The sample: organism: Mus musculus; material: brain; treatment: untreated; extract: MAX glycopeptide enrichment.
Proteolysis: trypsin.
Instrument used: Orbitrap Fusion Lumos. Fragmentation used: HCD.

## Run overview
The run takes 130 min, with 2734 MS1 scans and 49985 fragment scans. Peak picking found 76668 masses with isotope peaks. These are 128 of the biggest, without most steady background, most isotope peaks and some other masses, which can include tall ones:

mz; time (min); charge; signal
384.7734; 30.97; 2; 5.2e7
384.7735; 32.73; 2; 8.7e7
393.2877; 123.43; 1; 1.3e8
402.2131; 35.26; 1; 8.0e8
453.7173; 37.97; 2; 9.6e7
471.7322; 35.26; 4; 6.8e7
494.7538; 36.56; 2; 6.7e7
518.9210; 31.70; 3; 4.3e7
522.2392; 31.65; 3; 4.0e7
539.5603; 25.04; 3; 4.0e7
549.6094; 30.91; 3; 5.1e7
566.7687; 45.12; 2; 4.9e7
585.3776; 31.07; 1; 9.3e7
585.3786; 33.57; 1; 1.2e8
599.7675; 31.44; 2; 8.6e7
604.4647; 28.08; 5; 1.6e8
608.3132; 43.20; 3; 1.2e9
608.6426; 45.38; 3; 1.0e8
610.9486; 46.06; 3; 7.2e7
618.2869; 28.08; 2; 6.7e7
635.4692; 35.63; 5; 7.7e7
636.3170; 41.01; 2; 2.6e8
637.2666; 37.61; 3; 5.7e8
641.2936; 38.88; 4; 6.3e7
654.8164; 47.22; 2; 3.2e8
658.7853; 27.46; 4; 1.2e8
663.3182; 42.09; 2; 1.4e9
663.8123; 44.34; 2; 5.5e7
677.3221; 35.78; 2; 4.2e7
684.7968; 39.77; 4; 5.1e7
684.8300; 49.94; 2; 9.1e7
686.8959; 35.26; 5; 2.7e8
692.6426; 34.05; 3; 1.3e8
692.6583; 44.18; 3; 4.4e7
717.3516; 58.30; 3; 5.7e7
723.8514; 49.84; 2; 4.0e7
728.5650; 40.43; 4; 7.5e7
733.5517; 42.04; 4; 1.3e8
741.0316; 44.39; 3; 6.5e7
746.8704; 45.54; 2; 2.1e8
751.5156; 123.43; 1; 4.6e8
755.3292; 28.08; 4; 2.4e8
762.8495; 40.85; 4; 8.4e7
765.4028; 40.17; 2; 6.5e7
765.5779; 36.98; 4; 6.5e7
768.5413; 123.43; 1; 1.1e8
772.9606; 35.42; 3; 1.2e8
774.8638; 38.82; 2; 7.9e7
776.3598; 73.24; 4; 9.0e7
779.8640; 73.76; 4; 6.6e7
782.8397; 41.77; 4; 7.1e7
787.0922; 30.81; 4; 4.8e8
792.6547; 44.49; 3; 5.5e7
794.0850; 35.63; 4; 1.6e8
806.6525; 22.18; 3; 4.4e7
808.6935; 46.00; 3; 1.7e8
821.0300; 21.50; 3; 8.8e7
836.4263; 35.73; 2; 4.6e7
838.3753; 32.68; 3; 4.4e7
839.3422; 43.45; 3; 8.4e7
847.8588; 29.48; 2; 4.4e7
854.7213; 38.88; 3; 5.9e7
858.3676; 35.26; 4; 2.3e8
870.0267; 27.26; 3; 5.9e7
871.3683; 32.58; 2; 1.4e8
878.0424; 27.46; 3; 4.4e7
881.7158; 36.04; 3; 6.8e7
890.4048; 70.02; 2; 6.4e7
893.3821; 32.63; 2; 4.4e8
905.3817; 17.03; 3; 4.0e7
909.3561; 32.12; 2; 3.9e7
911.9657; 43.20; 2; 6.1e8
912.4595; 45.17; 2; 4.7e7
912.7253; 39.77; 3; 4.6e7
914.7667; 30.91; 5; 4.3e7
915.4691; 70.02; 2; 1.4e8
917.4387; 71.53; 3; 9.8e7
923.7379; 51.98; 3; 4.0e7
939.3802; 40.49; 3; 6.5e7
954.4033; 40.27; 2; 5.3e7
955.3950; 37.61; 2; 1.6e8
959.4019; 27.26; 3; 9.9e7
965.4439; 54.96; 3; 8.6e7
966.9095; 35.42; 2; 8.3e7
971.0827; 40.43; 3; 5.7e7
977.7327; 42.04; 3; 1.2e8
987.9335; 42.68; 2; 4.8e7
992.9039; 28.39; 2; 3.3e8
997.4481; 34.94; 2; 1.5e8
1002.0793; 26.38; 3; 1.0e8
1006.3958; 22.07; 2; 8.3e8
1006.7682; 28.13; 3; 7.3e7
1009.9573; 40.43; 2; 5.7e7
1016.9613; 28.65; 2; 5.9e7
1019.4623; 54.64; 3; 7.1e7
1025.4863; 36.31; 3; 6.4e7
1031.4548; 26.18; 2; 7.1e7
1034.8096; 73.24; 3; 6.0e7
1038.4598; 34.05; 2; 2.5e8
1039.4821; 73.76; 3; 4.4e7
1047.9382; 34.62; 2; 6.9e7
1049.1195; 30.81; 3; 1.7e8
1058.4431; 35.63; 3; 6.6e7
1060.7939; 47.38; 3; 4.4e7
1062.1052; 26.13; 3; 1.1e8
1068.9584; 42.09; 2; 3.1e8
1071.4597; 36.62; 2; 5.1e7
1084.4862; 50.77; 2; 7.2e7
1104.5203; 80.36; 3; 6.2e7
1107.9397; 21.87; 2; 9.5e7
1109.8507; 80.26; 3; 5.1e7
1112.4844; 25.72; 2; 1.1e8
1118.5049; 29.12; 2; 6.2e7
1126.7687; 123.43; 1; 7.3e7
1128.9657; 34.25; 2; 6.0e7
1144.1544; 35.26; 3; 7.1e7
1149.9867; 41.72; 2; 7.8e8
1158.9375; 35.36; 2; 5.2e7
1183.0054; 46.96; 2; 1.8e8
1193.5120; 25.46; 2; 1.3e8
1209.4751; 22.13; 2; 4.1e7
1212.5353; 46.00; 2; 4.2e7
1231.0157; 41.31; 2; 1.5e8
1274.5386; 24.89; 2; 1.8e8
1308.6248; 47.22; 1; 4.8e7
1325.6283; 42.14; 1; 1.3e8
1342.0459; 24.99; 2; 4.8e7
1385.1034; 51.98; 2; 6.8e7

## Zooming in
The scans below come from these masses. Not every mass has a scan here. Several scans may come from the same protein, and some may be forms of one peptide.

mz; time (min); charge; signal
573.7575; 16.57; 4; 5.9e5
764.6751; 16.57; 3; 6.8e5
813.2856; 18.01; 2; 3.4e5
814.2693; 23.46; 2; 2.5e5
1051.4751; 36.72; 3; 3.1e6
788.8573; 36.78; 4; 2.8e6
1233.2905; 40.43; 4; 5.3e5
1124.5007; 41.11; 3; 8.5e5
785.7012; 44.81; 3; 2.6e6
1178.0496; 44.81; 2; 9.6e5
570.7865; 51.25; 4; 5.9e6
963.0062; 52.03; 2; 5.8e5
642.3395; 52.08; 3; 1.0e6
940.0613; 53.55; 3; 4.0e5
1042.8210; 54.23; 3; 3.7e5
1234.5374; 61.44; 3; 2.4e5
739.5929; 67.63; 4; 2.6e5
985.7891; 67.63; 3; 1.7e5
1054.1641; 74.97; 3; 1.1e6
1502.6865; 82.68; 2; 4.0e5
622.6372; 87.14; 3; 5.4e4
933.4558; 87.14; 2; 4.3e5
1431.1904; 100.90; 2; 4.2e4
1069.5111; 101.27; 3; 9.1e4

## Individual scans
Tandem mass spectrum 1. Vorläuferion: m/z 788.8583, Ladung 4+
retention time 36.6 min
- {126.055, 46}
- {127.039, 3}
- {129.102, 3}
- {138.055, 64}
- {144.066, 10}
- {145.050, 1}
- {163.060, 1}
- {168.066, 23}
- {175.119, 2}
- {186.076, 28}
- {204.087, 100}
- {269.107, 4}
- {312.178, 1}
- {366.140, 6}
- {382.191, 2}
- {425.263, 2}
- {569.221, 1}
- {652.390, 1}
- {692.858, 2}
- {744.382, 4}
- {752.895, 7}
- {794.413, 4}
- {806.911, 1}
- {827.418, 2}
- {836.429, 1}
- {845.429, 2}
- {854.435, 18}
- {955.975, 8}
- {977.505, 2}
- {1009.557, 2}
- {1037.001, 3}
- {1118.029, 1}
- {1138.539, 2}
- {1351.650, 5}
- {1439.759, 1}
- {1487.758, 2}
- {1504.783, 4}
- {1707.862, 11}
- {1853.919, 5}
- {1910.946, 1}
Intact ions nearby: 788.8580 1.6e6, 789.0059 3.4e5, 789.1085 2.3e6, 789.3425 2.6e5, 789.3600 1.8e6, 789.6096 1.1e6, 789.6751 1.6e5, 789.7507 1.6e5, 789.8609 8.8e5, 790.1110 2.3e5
Assigned peaks: y1 (175.119), y2 (312.178), y3 (425.263), y5 (652.390), y9 (1009.557), b2 (269.107), b3 (382.191), HexNAc fragment oxonium (138.055), HexNAc fragment oxonium (144.066), HexNAc-2H2O oxonium (168.066), HexNAc-H2O oxonium (186.076), HexNAc oxonium (204.087), HexHexNAc oxonium (366.140), Y0^2+ (752.895), Y1^2+ (854.435), Y2^2+ (955.975), Y3^2+ (1037.001), Y4^2+ (1118.029), Y0 (1504.783), Y1 (1707.862), Y1+Fuc (1853.919), Y2 (1910.946)
Best candidate: MHIN[Glycan:HexNAc5Hex3Fuc1]GSNVQVLHR (90%)
From: Prolow-density lipoprotein receptor-related protein 1 (Lrp1, Q91ZX7)

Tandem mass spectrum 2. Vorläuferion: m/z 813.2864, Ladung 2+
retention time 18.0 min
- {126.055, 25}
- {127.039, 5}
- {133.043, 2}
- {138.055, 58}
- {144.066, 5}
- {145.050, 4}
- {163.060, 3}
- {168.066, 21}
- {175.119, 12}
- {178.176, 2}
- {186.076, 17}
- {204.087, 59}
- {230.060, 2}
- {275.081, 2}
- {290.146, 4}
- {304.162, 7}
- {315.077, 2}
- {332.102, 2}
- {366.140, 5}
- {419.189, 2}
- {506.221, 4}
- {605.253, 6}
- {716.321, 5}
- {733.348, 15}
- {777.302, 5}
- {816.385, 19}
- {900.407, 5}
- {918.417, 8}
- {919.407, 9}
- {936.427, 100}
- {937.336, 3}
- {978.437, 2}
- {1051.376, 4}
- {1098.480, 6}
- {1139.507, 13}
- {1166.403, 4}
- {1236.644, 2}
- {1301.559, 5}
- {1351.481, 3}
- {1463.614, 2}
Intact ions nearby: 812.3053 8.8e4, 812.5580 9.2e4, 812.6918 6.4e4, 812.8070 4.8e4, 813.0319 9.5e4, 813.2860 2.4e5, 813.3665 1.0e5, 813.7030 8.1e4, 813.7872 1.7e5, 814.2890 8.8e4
Assigned peaks: y1 (175.119), y2 (304.162), y3 (419.189), y5 (605.253), y7 (777.302), y8 (937.336), y9 (1051.376), y10 (1166.403), y12 (1351.481), b2 (275.081), b3 (332.102), b3-17 (315.077), a1 (133.043)
Best candidate: C[Carbamidomethyl]NGQDNC[Carbamidomethyl]GDGEDER (90%)
From: Prolow-density lipoprotein receptor-related protein 1 (Lrp1, Q91ZX7)

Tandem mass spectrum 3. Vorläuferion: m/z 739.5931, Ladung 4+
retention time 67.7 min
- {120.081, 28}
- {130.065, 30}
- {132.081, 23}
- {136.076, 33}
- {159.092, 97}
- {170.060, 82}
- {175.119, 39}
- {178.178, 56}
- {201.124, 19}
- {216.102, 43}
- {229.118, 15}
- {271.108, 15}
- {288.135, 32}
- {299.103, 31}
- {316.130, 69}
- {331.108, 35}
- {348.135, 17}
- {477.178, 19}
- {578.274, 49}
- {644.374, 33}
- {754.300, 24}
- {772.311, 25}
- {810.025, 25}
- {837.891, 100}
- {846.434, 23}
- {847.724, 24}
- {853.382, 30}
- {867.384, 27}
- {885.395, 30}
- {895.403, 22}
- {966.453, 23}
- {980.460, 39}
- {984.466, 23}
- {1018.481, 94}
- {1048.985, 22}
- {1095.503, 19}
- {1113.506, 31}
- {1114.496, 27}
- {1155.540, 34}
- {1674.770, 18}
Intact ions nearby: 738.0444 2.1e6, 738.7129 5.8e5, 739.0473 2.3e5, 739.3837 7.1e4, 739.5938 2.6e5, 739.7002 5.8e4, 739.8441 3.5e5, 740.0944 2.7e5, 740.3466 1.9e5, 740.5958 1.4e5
Assigned peaks: y1 (175.119), y5 (644.374), y7 (846.434), y9 (1018.481), y10 (1155.540), y10^2+ (578.274), y15 (1674.770), y15^2+ (837.891), y16^2+ (895.403), y18^2+ (980.460), y19^2+ (1048.985), y20^2+ (1113.506), y22^3+ (810.025), y23^3+ (847.724), b2 (316.130), a2 (288.135), IS internal (201.124), EV internal (229.118), immonium Y (136.076), immonium W (159.092)
Best candidate: WEVISDEHGIDPTGTYHGDSDLQLDR (99%)
From: Tubulin beta-5 chain (Tubb5, P99024)

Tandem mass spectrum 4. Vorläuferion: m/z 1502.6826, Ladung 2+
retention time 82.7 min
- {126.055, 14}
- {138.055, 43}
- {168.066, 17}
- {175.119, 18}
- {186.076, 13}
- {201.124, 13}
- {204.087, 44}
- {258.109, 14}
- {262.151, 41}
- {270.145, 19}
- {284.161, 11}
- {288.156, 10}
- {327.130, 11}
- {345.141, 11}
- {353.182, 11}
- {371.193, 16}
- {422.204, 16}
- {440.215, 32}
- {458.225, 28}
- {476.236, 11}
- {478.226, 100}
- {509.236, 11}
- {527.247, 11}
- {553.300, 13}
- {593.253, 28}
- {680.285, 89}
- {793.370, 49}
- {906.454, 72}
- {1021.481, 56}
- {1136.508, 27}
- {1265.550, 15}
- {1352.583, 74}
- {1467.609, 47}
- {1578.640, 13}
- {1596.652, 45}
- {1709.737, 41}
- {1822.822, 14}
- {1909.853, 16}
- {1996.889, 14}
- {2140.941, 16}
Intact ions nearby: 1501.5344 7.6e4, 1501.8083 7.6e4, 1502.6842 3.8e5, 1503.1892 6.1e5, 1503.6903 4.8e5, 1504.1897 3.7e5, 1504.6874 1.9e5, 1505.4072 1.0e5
Assigned peaks: y1 (175.119), y2 (262.151), y4 (478.226), y5 (593.253), y6 (680.285), y7 (793.370), y8 (906.454), y9 (1021.481), y10 (1136.508), y11 (1265.550), y12 (1352.583), y13 (1467.609), y14 (1596.652), y15 (1709.737), y16 (1822.822), y17 (1909.853), y18 (1996.889), y20 (2140.941), b2 (201.124), b5 (476.236), y14-18 (1578.640), b3-18 (284.161), b4-18 (371.193), b5-18 (458.225), SSL-18 internal (270.145), SSL internal (288.156)
Best candidate: LSTSSLSSTGSSSLLEDSEDDLLSDSESR (90%)
From: Inositol-trisphosphate 3-kinase A (Itpka, Q8R071)

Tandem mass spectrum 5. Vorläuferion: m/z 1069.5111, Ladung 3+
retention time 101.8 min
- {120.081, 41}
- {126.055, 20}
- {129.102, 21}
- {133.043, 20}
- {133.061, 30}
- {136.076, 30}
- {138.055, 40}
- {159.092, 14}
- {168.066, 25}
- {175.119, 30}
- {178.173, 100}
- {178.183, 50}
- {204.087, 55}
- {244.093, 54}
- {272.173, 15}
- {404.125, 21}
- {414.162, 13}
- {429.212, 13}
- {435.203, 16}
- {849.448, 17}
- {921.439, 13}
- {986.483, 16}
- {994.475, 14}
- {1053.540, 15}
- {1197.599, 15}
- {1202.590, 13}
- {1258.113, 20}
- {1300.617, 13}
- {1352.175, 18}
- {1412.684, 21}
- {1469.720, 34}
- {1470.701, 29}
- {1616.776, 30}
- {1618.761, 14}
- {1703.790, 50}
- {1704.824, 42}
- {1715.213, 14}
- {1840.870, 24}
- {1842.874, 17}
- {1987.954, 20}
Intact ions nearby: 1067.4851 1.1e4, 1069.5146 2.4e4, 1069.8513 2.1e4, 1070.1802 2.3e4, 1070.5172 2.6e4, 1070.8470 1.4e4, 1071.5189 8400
Assigned peaks: y1 (175.119), y3 (435.203), y7 (849.448), y9 (1053.540), y11 (1197.599), y14 (1412.684), y15 (1469.720), y16 (1616.776), y17 (1703.790), y18 (1840.870), y19 (1987.954), y19^2+ (994.475), y23^2+ (1202.590), b2 (244.093), b3 (404.125), y24-17^2+ (1258.113), immonium F (120.081), immonium C(cam) (133.043)
Best candidate: DQC[Carbamidomethyl]TGLQGFLVFHSFGGGTGSGFTSLLMER (90%)
From: Tubulin alpha-1B chain (Tuba1b, P05213) (or a close relative)

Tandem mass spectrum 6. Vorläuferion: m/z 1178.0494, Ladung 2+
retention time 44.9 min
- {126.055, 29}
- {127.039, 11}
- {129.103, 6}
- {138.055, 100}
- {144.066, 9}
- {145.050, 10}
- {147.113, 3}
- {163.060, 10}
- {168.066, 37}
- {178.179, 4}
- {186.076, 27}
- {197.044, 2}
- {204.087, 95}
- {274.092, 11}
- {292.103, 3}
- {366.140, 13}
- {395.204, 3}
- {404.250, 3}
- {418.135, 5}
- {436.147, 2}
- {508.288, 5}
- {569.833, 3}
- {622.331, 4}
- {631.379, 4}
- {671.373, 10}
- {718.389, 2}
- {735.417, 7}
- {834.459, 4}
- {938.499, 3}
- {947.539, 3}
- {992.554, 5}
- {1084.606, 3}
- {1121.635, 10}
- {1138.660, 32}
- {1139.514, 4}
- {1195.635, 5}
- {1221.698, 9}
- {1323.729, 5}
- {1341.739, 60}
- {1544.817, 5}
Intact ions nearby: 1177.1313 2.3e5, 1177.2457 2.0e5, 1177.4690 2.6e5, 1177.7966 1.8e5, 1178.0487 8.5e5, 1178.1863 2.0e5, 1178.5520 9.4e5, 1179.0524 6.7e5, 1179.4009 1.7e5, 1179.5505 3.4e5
Assigned peaks: y1 (147.113), y4 (404.250), y6 (631.379), b4 (395.204), b5 (508.288), b6 (622.331), b7 (735.417), b10 (992.554), b7-17 (718.389), a2 (129.103), HexNAc fragment oxonium (138.055), HexNAc fragment oxonium (144.066), HexNAc-2H2O oxonium (168.066), HexNAc-H2O oxonium (186.076), HexNAc oxonium (204.087), HexHexNAc oxonium (366.140), Y0^2+ (569.833), Y1^2+ (671.373), Y0 (1138.660), Y1 (1341.739), Y2 (1544.817)
Best candidate: GVTHLNISGLK carrying about 1216 Da of N-glycan of unsettled composition (90%)
From: Prolow-density lipoprotein receptor-related protein 1 (Lrp1, Q91ZX7)

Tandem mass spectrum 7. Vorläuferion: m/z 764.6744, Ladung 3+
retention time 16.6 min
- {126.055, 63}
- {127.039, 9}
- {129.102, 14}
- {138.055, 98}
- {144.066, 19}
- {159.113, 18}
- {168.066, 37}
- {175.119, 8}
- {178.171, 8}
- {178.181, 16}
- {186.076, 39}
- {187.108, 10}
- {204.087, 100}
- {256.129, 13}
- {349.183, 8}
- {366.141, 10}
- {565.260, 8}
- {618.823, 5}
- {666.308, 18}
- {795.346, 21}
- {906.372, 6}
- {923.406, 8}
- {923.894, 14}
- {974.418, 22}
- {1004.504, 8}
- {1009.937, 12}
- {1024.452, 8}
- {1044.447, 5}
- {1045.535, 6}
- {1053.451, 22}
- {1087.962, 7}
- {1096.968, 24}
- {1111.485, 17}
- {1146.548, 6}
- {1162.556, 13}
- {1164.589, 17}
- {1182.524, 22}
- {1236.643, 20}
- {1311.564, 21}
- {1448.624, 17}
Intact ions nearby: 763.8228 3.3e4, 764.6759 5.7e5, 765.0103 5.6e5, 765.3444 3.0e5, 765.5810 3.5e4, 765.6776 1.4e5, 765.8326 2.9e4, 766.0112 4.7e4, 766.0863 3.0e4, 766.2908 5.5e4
Assigned peaks: y1 (175.119), y3 (349.183), y5 (565.260), y6 (666.308), y7 (795.346), y8 (923.406), y9 (1024.452), y10 (1111.485), y11 (1182.524), y12 (1311.564), y13 (1448.624), y17^2+ (923.894), y18^2+ (974.418), y19^2+ (1009.937), y20^2+ (1053.451), y21^2+ (1096.968), b2 (187.108), y8-17 (906.372), y20-18^2+ (1044.447), y21-18^2+ (1087.962), b3-18 (256.129), a2 (159.113)
Best candidate: VSSATSSSHHEASTQETSESSR (99%)
From: Myeloid/lymphoid or mixed-lineage leukemia; translocated to, 6 (Mllt6, B1AR10)

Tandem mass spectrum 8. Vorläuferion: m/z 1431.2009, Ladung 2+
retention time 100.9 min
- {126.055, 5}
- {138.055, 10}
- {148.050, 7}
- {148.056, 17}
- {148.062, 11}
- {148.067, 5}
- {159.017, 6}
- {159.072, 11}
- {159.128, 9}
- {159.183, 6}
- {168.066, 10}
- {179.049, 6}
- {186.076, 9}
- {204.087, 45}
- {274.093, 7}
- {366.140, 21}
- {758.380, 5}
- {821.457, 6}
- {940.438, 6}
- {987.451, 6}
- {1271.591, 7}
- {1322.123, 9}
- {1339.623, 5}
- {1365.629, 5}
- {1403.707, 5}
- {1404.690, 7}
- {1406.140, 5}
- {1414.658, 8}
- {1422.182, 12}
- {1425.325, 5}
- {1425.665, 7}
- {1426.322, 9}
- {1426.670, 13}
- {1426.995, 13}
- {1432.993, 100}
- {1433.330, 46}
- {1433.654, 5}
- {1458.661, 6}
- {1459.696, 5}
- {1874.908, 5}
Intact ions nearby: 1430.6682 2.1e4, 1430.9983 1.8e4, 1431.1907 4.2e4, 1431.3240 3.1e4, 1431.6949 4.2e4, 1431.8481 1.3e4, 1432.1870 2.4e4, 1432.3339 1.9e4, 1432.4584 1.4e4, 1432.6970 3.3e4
Assigned peaks: y11 (940.438), y15 (1458.661), y19 (1874.908), b9 (987.451), b13 (1403.707), b25^2+ (1271.591), b26^2+ (1322.123), b27^2+ (1365.629), parent-18^2+ (1422.182)
Best candidate: LADQC[Carbamidomethyl]TGLQGFLVFHSFGGGTGSGFTSL (60%); else something else (40%)
From: Tubulin alpha-1B chain (Tuba1b, P05213) (or a close relative), if the peptide is right

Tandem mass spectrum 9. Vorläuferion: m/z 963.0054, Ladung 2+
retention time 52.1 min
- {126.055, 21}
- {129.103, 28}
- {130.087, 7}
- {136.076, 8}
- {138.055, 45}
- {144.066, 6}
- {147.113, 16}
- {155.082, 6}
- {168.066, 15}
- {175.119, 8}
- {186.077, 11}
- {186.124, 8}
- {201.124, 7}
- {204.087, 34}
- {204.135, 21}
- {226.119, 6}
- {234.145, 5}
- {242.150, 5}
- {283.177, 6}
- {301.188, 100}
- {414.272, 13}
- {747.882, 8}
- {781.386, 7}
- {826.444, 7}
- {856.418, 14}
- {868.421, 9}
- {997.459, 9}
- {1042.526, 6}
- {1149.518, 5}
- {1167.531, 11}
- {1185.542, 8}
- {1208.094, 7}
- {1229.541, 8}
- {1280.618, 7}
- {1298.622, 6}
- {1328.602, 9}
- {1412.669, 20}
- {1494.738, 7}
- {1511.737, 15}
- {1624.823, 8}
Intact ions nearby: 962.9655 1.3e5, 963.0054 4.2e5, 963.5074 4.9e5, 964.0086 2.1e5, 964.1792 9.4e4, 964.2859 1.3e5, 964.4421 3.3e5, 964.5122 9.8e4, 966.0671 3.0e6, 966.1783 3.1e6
Assigned peaks: y1 (147.113), y2 (204.135), y3 (301.188), y4 (414.272), b2 (201.124), b7 (781.386), b8 (868.421), b9 (997.459), b11 (1185.542), b12 (1298.622), b13 (1412.669), b14 (1511.737), b15 (1624.823), y1-18 (129.103), y1-17 (130.087), y2-18 (186.124), y3-18 (283.177), b11-18 (1167.531), b12-18 (1280.618), PG internal (155.082)
Best candidate: ISVTNEHSESTLNVLPGK (99%)
From: Phosphatidylinositol 4-kinase alpha (Pi4ka, E9Q3L2)

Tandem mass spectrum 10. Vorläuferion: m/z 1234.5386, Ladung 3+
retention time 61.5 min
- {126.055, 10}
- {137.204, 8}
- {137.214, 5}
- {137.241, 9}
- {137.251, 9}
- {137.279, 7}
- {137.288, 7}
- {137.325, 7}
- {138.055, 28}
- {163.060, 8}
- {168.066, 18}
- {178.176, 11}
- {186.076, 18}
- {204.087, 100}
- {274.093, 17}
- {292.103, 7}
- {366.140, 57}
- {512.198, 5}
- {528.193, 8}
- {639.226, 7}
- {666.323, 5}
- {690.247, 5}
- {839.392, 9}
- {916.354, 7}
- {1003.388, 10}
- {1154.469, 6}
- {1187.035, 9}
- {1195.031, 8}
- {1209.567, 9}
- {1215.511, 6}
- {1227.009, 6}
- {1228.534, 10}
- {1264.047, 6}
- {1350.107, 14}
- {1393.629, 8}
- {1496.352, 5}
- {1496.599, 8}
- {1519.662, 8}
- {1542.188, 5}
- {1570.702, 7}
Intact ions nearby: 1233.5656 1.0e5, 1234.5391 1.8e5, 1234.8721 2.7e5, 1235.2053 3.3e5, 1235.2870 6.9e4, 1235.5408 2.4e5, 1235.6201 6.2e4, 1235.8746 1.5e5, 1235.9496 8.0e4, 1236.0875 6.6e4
Assigned peaks: y5 (666.323), y10 (1209.567), y15^2+ (839.392), y26^2+ (1350.107), y27^2+ (1393.629), y30^2+ (1542.188), y31^2+ (1570.702), b9 (916.354), b10 (1003.388), b24^2+ (1154.469), parent-18^3+ (1228.534)
Best candidate: SSEEEGPEASPGGMHEAGGEVGPEGQETAEITDFQR (60%); else something else (40%)
From: Coiled-coil domain containing 9 (Ccdc9, D3YW42), if the peptide is right

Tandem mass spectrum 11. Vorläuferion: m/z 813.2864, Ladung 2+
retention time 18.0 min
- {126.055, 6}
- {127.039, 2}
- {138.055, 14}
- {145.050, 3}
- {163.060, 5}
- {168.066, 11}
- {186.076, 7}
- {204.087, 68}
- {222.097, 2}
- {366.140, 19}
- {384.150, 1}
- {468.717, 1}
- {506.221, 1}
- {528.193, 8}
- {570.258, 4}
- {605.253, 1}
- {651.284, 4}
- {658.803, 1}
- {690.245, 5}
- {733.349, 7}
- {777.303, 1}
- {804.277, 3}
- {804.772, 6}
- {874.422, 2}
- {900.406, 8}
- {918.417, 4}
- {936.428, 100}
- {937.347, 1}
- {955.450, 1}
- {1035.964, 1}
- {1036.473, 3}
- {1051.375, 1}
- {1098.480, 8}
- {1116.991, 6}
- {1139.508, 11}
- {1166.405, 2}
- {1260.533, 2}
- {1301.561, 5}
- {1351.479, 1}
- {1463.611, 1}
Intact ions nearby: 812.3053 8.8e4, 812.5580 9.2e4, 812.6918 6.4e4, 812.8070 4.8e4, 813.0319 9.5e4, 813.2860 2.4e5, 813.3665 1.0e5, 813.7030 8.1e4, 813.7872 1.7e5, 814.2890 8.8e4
Same precursor as scan 2 and at about the same time. Recurring here: scan 2's y5, y7, y9, y10 and y12.
Assigned peaks: y5 (605.253), y7 (777.303), y9 (1051.375), y10 (1166.405), y12 (1351.479), parent-18^2+ (804.277), parent-17^2+ (804.772)
Best candidate: C[Carbamidomethyl]NGQDNC[Carbamidomethyl]GDGEDER (90%)
From: Prolow-density lipoprotein receptor-related protein 1 (Lrp1, Q91ZX7)

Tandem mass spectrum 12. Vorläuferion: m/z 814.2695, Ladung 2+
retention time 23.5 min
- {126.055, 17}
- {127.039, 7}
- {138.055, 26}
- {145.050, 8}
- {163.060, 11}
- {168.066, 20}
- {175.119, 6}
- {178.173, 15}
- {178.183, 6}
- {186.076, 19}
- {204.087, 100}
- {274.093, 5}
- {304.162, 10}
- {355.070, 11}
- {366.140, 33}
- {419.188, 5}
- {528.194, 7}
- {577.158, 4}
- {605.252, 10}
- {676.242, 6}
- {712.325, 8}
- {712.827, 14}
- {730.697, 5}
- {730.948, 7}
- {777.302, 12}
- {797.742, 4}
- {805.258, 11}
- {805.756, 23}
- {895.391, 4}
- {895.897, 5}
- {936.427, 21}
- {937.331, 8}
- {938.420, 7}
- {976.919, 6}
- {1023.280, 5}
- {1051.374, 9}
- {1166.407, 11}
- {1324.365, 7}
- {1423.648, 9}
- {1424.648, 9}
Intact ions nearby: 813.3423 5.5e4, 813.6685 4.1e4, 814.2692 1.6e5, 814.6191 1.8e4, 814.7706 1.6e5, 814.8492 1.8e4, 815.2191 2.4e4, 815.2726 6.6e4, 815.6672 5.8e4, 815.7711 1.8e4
Compared with scan 2, this peptide measures about 1.97 Da heavier. The peaks in common include that scan's y1, y2, y3, y5, y7, y8, y9 and y10.
Assigned peaks: y1 (175.119), y2 (304.162), y3 (419.188), y5 (605.252), y7 (777.302), y8 (937.331), y9 (1051.374), y10 (1166.407), b5 (577.158), b9 (1023.280), b12 (1324.365), parent-18^2+ (805.258), parent-17^2+ (805.756)
Best candidate: C[Carbamidomethyl]N[Deamidated]GQ[Deamidated]DNC[Carbamidomethyl]GDGEDER (98%)
From: Prolow-density lipoprotein receptor-related protein 1 (Lrp1, Q91ZX7)

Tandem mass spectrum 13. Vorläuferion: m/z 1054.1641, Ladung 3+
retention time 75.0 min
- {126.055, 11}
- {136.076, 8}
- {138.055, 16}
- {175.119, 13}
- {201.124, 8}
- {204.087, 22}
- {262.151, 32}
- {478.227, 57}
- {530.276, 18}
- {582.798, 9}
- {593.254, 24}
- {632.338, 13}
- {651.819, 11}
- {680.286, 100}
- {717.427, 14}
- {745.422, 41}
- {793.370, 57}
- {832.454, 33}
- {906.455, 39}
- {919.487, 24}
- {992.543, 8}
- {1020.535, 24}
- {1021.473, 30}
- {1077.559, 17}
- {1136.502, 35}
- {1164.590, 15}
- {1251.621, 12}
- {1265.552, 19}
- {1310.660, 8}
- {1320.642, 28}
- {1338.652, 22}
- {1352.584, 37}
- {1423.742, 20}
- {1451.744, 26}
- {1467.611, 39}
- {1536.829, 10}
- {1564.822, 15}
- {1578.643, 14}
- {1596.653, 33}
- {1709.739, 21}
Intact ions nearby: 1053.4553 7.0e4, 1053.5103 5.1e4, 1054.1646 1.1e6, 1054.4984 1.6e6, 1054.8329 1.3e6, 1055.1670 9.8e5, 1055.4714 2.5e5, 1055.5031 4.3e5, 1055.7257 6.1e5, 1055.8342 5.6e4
Against scan 4, this peptide measures about 156.12 Da heavier. Recurring here: scan 4's y8, y9, y10, y11, y12, y13, y14 and y15.
Assigned peaks: y1 (175.119), y2 (262.151), y4 (478.227), y5 (593.254), y6 (680.286), y7 (793.370), y8 (906.455), y9 (1021.473), y10 (1136.502), y11 (1265.552), y12 (1352.584), y13 (1467.611), y14 (1596.653), y15 (1709.739), b6 (632.338), b7 (745.422), b8 (832.454), b9 (919.487), b10 (1020.535), b11 (1077.559), b12 (1164.590), b12^2+ (582.798), b13 (1251.621), b14 (1338.652), b15 (1451.744), b16 (1564.822), y14-18 (1578.643), b11-18^2+ (530.276), b14-18 (1320.642), a7 (717.427), a10 (992.543), a14 (1310.660), a15 (1423.742), a16 (1536.829), LS internal (201.124)
Best candidate: RLSTSSLSSTGSSSLLEDSEDDLLSDSESR (99%)
From: Inositol-trisphosphate 3-kinase A (Itpka, Q8R071)

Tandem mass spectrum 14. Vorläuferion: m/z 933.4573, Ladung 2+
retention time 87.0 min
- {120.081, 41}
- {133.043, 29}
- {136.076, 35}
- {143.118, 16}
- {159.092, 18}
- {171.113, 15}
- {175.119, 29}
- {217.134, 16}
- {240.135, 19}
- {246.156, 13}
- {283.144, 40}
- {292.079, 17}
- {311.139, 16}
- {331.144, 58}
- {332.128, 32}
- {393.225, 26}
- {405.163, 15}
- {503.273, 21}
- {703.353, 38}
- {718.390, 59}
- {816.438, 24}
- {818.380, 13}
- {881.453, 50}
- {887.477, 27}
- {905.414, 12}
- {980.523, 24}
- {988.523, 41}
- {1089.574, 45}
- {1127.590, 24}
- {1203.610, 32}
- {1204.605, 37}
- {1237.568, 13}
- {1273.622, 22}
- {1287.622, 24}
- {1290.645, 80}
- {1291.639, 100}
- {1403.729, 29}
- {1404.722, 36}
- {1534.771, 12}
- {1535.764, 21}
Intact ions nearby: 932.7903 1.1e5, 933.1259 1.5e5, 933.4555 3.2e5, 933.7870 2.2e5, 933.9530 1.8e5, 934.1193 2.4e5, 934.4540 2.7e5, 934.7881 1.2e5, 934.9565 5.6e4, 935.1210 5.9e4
Assigned peaks: y1 (175.119), y2 (246.156), y4 (503.273), y6 (703.353), y7 (816.438), y8 (887.477), y9 (988.523), y10 (1089.574), y11 (1203.610), y12 (1290.645), y13 (1403.729), y14 (1534.771), b2 (171.113), b3 (331.144), y12-17 (1273.622), a2 (143.118), C[Carbamidomethyl]M internal (292.079), C[Carbamidomethyl]ML internal (405.163), immonium C(cam) (133.043), immonium W (159.092), y11 isotope (1204.605), y12 isotope (1291.639), y13 isotope (1404.722), y14 isotope (1535.764)
Best candidate: AVC[Carbamidomethyl]MLSNTTAIAEAWAR selected as M+1 (85%); else something else (15%)
From: Tubulin alpha-1B chain (Tuba1b, P05213) (or a close relative)

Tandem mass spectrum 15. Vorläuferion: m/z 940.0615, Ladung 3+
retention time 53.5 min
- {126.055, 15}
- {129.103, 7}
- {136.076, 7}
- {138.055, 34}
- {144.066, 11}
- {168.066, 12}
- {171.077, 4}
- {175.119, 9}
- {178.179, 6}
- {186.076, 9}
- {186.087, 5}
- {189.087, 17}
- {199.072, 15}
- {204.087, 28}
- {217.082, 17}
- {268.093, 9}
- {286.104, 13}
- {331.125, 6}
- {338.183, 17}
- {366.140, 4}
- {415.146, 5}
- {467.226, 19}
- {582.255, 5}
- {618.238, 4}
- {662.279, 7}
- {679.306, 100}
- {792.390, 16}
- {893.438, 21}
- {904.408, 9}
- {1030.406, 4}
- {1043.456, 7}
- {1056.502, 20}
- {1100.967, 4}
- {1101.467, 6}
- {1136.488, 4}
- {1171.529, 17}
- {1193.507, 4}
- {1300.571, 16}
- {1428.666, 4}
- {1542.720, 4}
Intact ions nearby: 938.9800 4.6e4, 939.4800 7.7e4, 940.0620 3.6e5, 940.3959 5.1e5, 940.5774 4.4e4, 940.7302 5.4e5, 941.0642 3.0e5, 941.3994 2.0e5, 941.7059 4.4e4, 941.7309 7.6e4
Assigned peaks: y1 (175.119), y2 (338.183), y3 (467.226), y4 (582.255), y5 (679.306), y6 (792.390), y7 (893.438), y8 (1056.502), y9 (1171.529), y10 (1300.571), y11 (1428.666), y12 (1542.720), y17^2+ (1043.456), y18^2+ (1100.967), y19^2+ (1136.488), y20^2+ (1193.507), b2 (217.082), b6 (618.238), y5-17 (662.279), b2-18 (199.072), b3-18 (286.104), b4-18 (415.146), a2 (189.087), NA internal (186.087), SEN internal (331.125), immonium Y (136.076), y18^2+ isotope (1101.467)
Best candidate: DTSENADGQNDENKEDYTIPDEYR (99%)
From: Matrin-3 (Matr3, Q8K310)

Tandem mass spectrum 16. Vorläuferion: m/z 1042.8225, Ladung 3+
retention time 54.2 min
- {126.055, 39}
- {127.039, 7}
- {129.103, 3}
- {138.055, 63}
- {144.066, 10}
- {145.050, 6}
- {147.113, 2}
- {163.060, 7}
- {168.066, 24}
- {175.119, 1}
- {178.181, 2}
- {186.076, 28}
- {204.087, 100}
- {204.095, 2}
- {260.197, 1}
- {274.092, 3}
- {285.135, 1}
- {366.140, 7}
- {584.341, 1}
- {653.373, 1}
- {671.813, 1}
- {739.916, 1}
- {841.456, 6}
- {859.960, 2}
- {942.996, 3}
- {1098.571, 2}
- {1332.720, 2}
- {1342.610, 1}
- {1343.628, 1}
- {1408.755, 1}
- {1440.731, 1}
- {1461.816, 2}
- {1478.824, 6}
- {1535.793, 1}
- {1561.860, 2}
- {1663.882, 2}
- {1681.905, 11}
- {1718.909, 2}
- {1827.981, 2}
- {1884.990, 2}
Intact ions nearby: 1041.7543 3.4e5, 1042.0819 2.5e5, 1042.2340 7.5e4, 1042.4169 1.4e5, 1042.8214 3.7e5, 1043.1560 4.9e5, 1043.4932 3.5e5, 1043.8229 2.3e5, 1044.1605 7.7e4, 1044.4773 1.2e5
Assigned peaks: y1 (147.113), y2 (260.197), b5 (584.341), b12 (1332.720), y1-18 (129.103), HexNAc fragment oxonium (138.055), HexNAc fragment oxonium (144.066), HexNAc-2H2O oxonium (168.066), HexNAc-H2O oxonium (186.076), HexNAc oxonium (204.087), HexHexNAc oxonium (366.140), Y0^2+ (739.916), Y1^2+ (841.456), Y2^2+ (942.996), Y0 (1478.824), Y1 (1681.905), Y1+Fuc (1827.981), Y2 (1884.990)
Best candidate: KLNLDGSN[Glycan:HexNAc5Hex3Fuc1]YTLLK (90%)
From: Prolow-density lipoprotein receptor-related protein 1 (Lrp1, Q91ZX7)

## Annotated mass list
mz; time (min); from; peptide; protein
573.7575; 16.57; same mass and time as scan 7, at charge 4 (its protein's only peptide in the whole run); VSSATSSSHHEASTQETSESSR; Mllt6 (rests on one peptide)
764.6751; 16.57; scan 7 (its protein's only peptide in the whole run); VSSATSSSHHEASTQETSESSR; Mllt6 (rests on one peptide)
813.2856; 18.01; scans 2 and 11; C[Carbamidomethyl]NGQDNC[Carbamidomethyl]GDGEDER; Lrp1
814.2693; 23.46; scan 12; C[Carbamidomethyl]N[Deamidated]GQ[Deamidated]DNC[Carbamidomethyl]GDGEDER; Lrp1
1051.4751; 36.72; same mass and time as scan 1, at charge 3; MHIN[Glycan:HexNAc5Hex3Fuc1]GSNVQVLHR; Lrp1
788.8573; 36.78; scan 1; MHIN[Glycan:HexNAc5Hex3Fuc1]GSNVQVLHR; Lrp1
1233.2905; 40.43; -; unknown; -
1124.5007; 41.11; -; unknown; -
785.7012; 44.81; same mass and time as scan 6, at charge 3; GVTHLNISGLK carrying about 1216 Da of N-glycan of unsettled composition; Lrp1
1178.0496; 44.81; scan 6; GVTHLNISGLK carrying about 1216 Da of N-glycan of unsettled composition; Lrp1
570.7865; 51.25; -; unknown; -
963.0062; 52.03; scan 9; ISVTNEHSESTLNVLPGK; Pi4ka
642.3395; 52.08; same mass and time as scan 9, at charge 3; ISVTNEHSESTLNVLPGK; Pi4ka
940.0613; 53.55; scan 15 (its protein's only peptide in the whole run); DTSENADGQNDENKEDYTIPDEYR; Matr3 (rests on one peptide)
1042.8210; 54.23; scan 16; KLNLDGSN[Glycan:HexNAc5Hex3Fuc1]YTLLK; Lrp1
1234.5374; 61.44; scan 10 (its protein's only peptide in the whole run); SSEEEGPEASPGGMHEAGGEVGPEGQETAEITDFQR (uncertain); Ccdc9, if the peptide is right (rests on one peptide)
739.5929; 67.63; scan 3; WEVISDEHGIDPTGTYHGDSDLQLDR; Tubb5
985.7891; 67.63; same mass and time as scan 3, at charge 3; WEVISDEHGIDPTGTYHGDSDLQLDR; Tubb5
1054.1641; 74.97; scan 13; RLSTSSLSSTGSSSLLEDSEDDLLSDSESR; Itpka
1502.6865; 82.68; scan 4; LSTSSLSSTGSSSLLEDSEDDLLSDSESR; Itpka
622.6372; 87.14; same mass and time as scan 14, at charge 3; AVC[Carbamidomethyl]MLSNTTAIAEAWAR selected as M+1; Tuba1b (or a close relative)
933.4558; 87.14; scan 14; AVC[Carbamidomethyl]MLSNTTAIAEAWAR selected as M+1; Tuba1b (or a close relative)
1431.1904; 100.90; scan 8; LADQC[Carbamidomethyl]TGLQGFLVFHSFGGGTGSGFTSL (uncertain); Tuba1b (or a close relative), if the peptide is right
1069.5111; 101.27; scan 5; DQC[Carbamidomethyl]TGLQGFLVFHSFGGGTGSGFTSLLMER; Tuba1b (or a close relative)

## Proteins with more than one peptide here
- Scans 1, 2, 6, 11, 12 and 16: 4 peptides of Prolow-density lipoprotein receptor-related protein 1 (Lrp1, Q91ZX7). These scans cover residues 3042-3054, 3087-3099, 3434-3447 and 3949-3959 of its 4545 residues.
- Scans 4 and 13: 2 peptides of Inositol-trisphosphate 3-kinase A (Itpka, Q8R071). These scans cover residues 117-146 of its 459 residues.
- Scans 5 and 14: 2 peptides of Tubulin alpha-1B chain (Tuba1b, P05213). These scans cover residues 127-156 and 374-390 of its 451 residues. Each could also come from a close relative. Scan 8 may belong here too.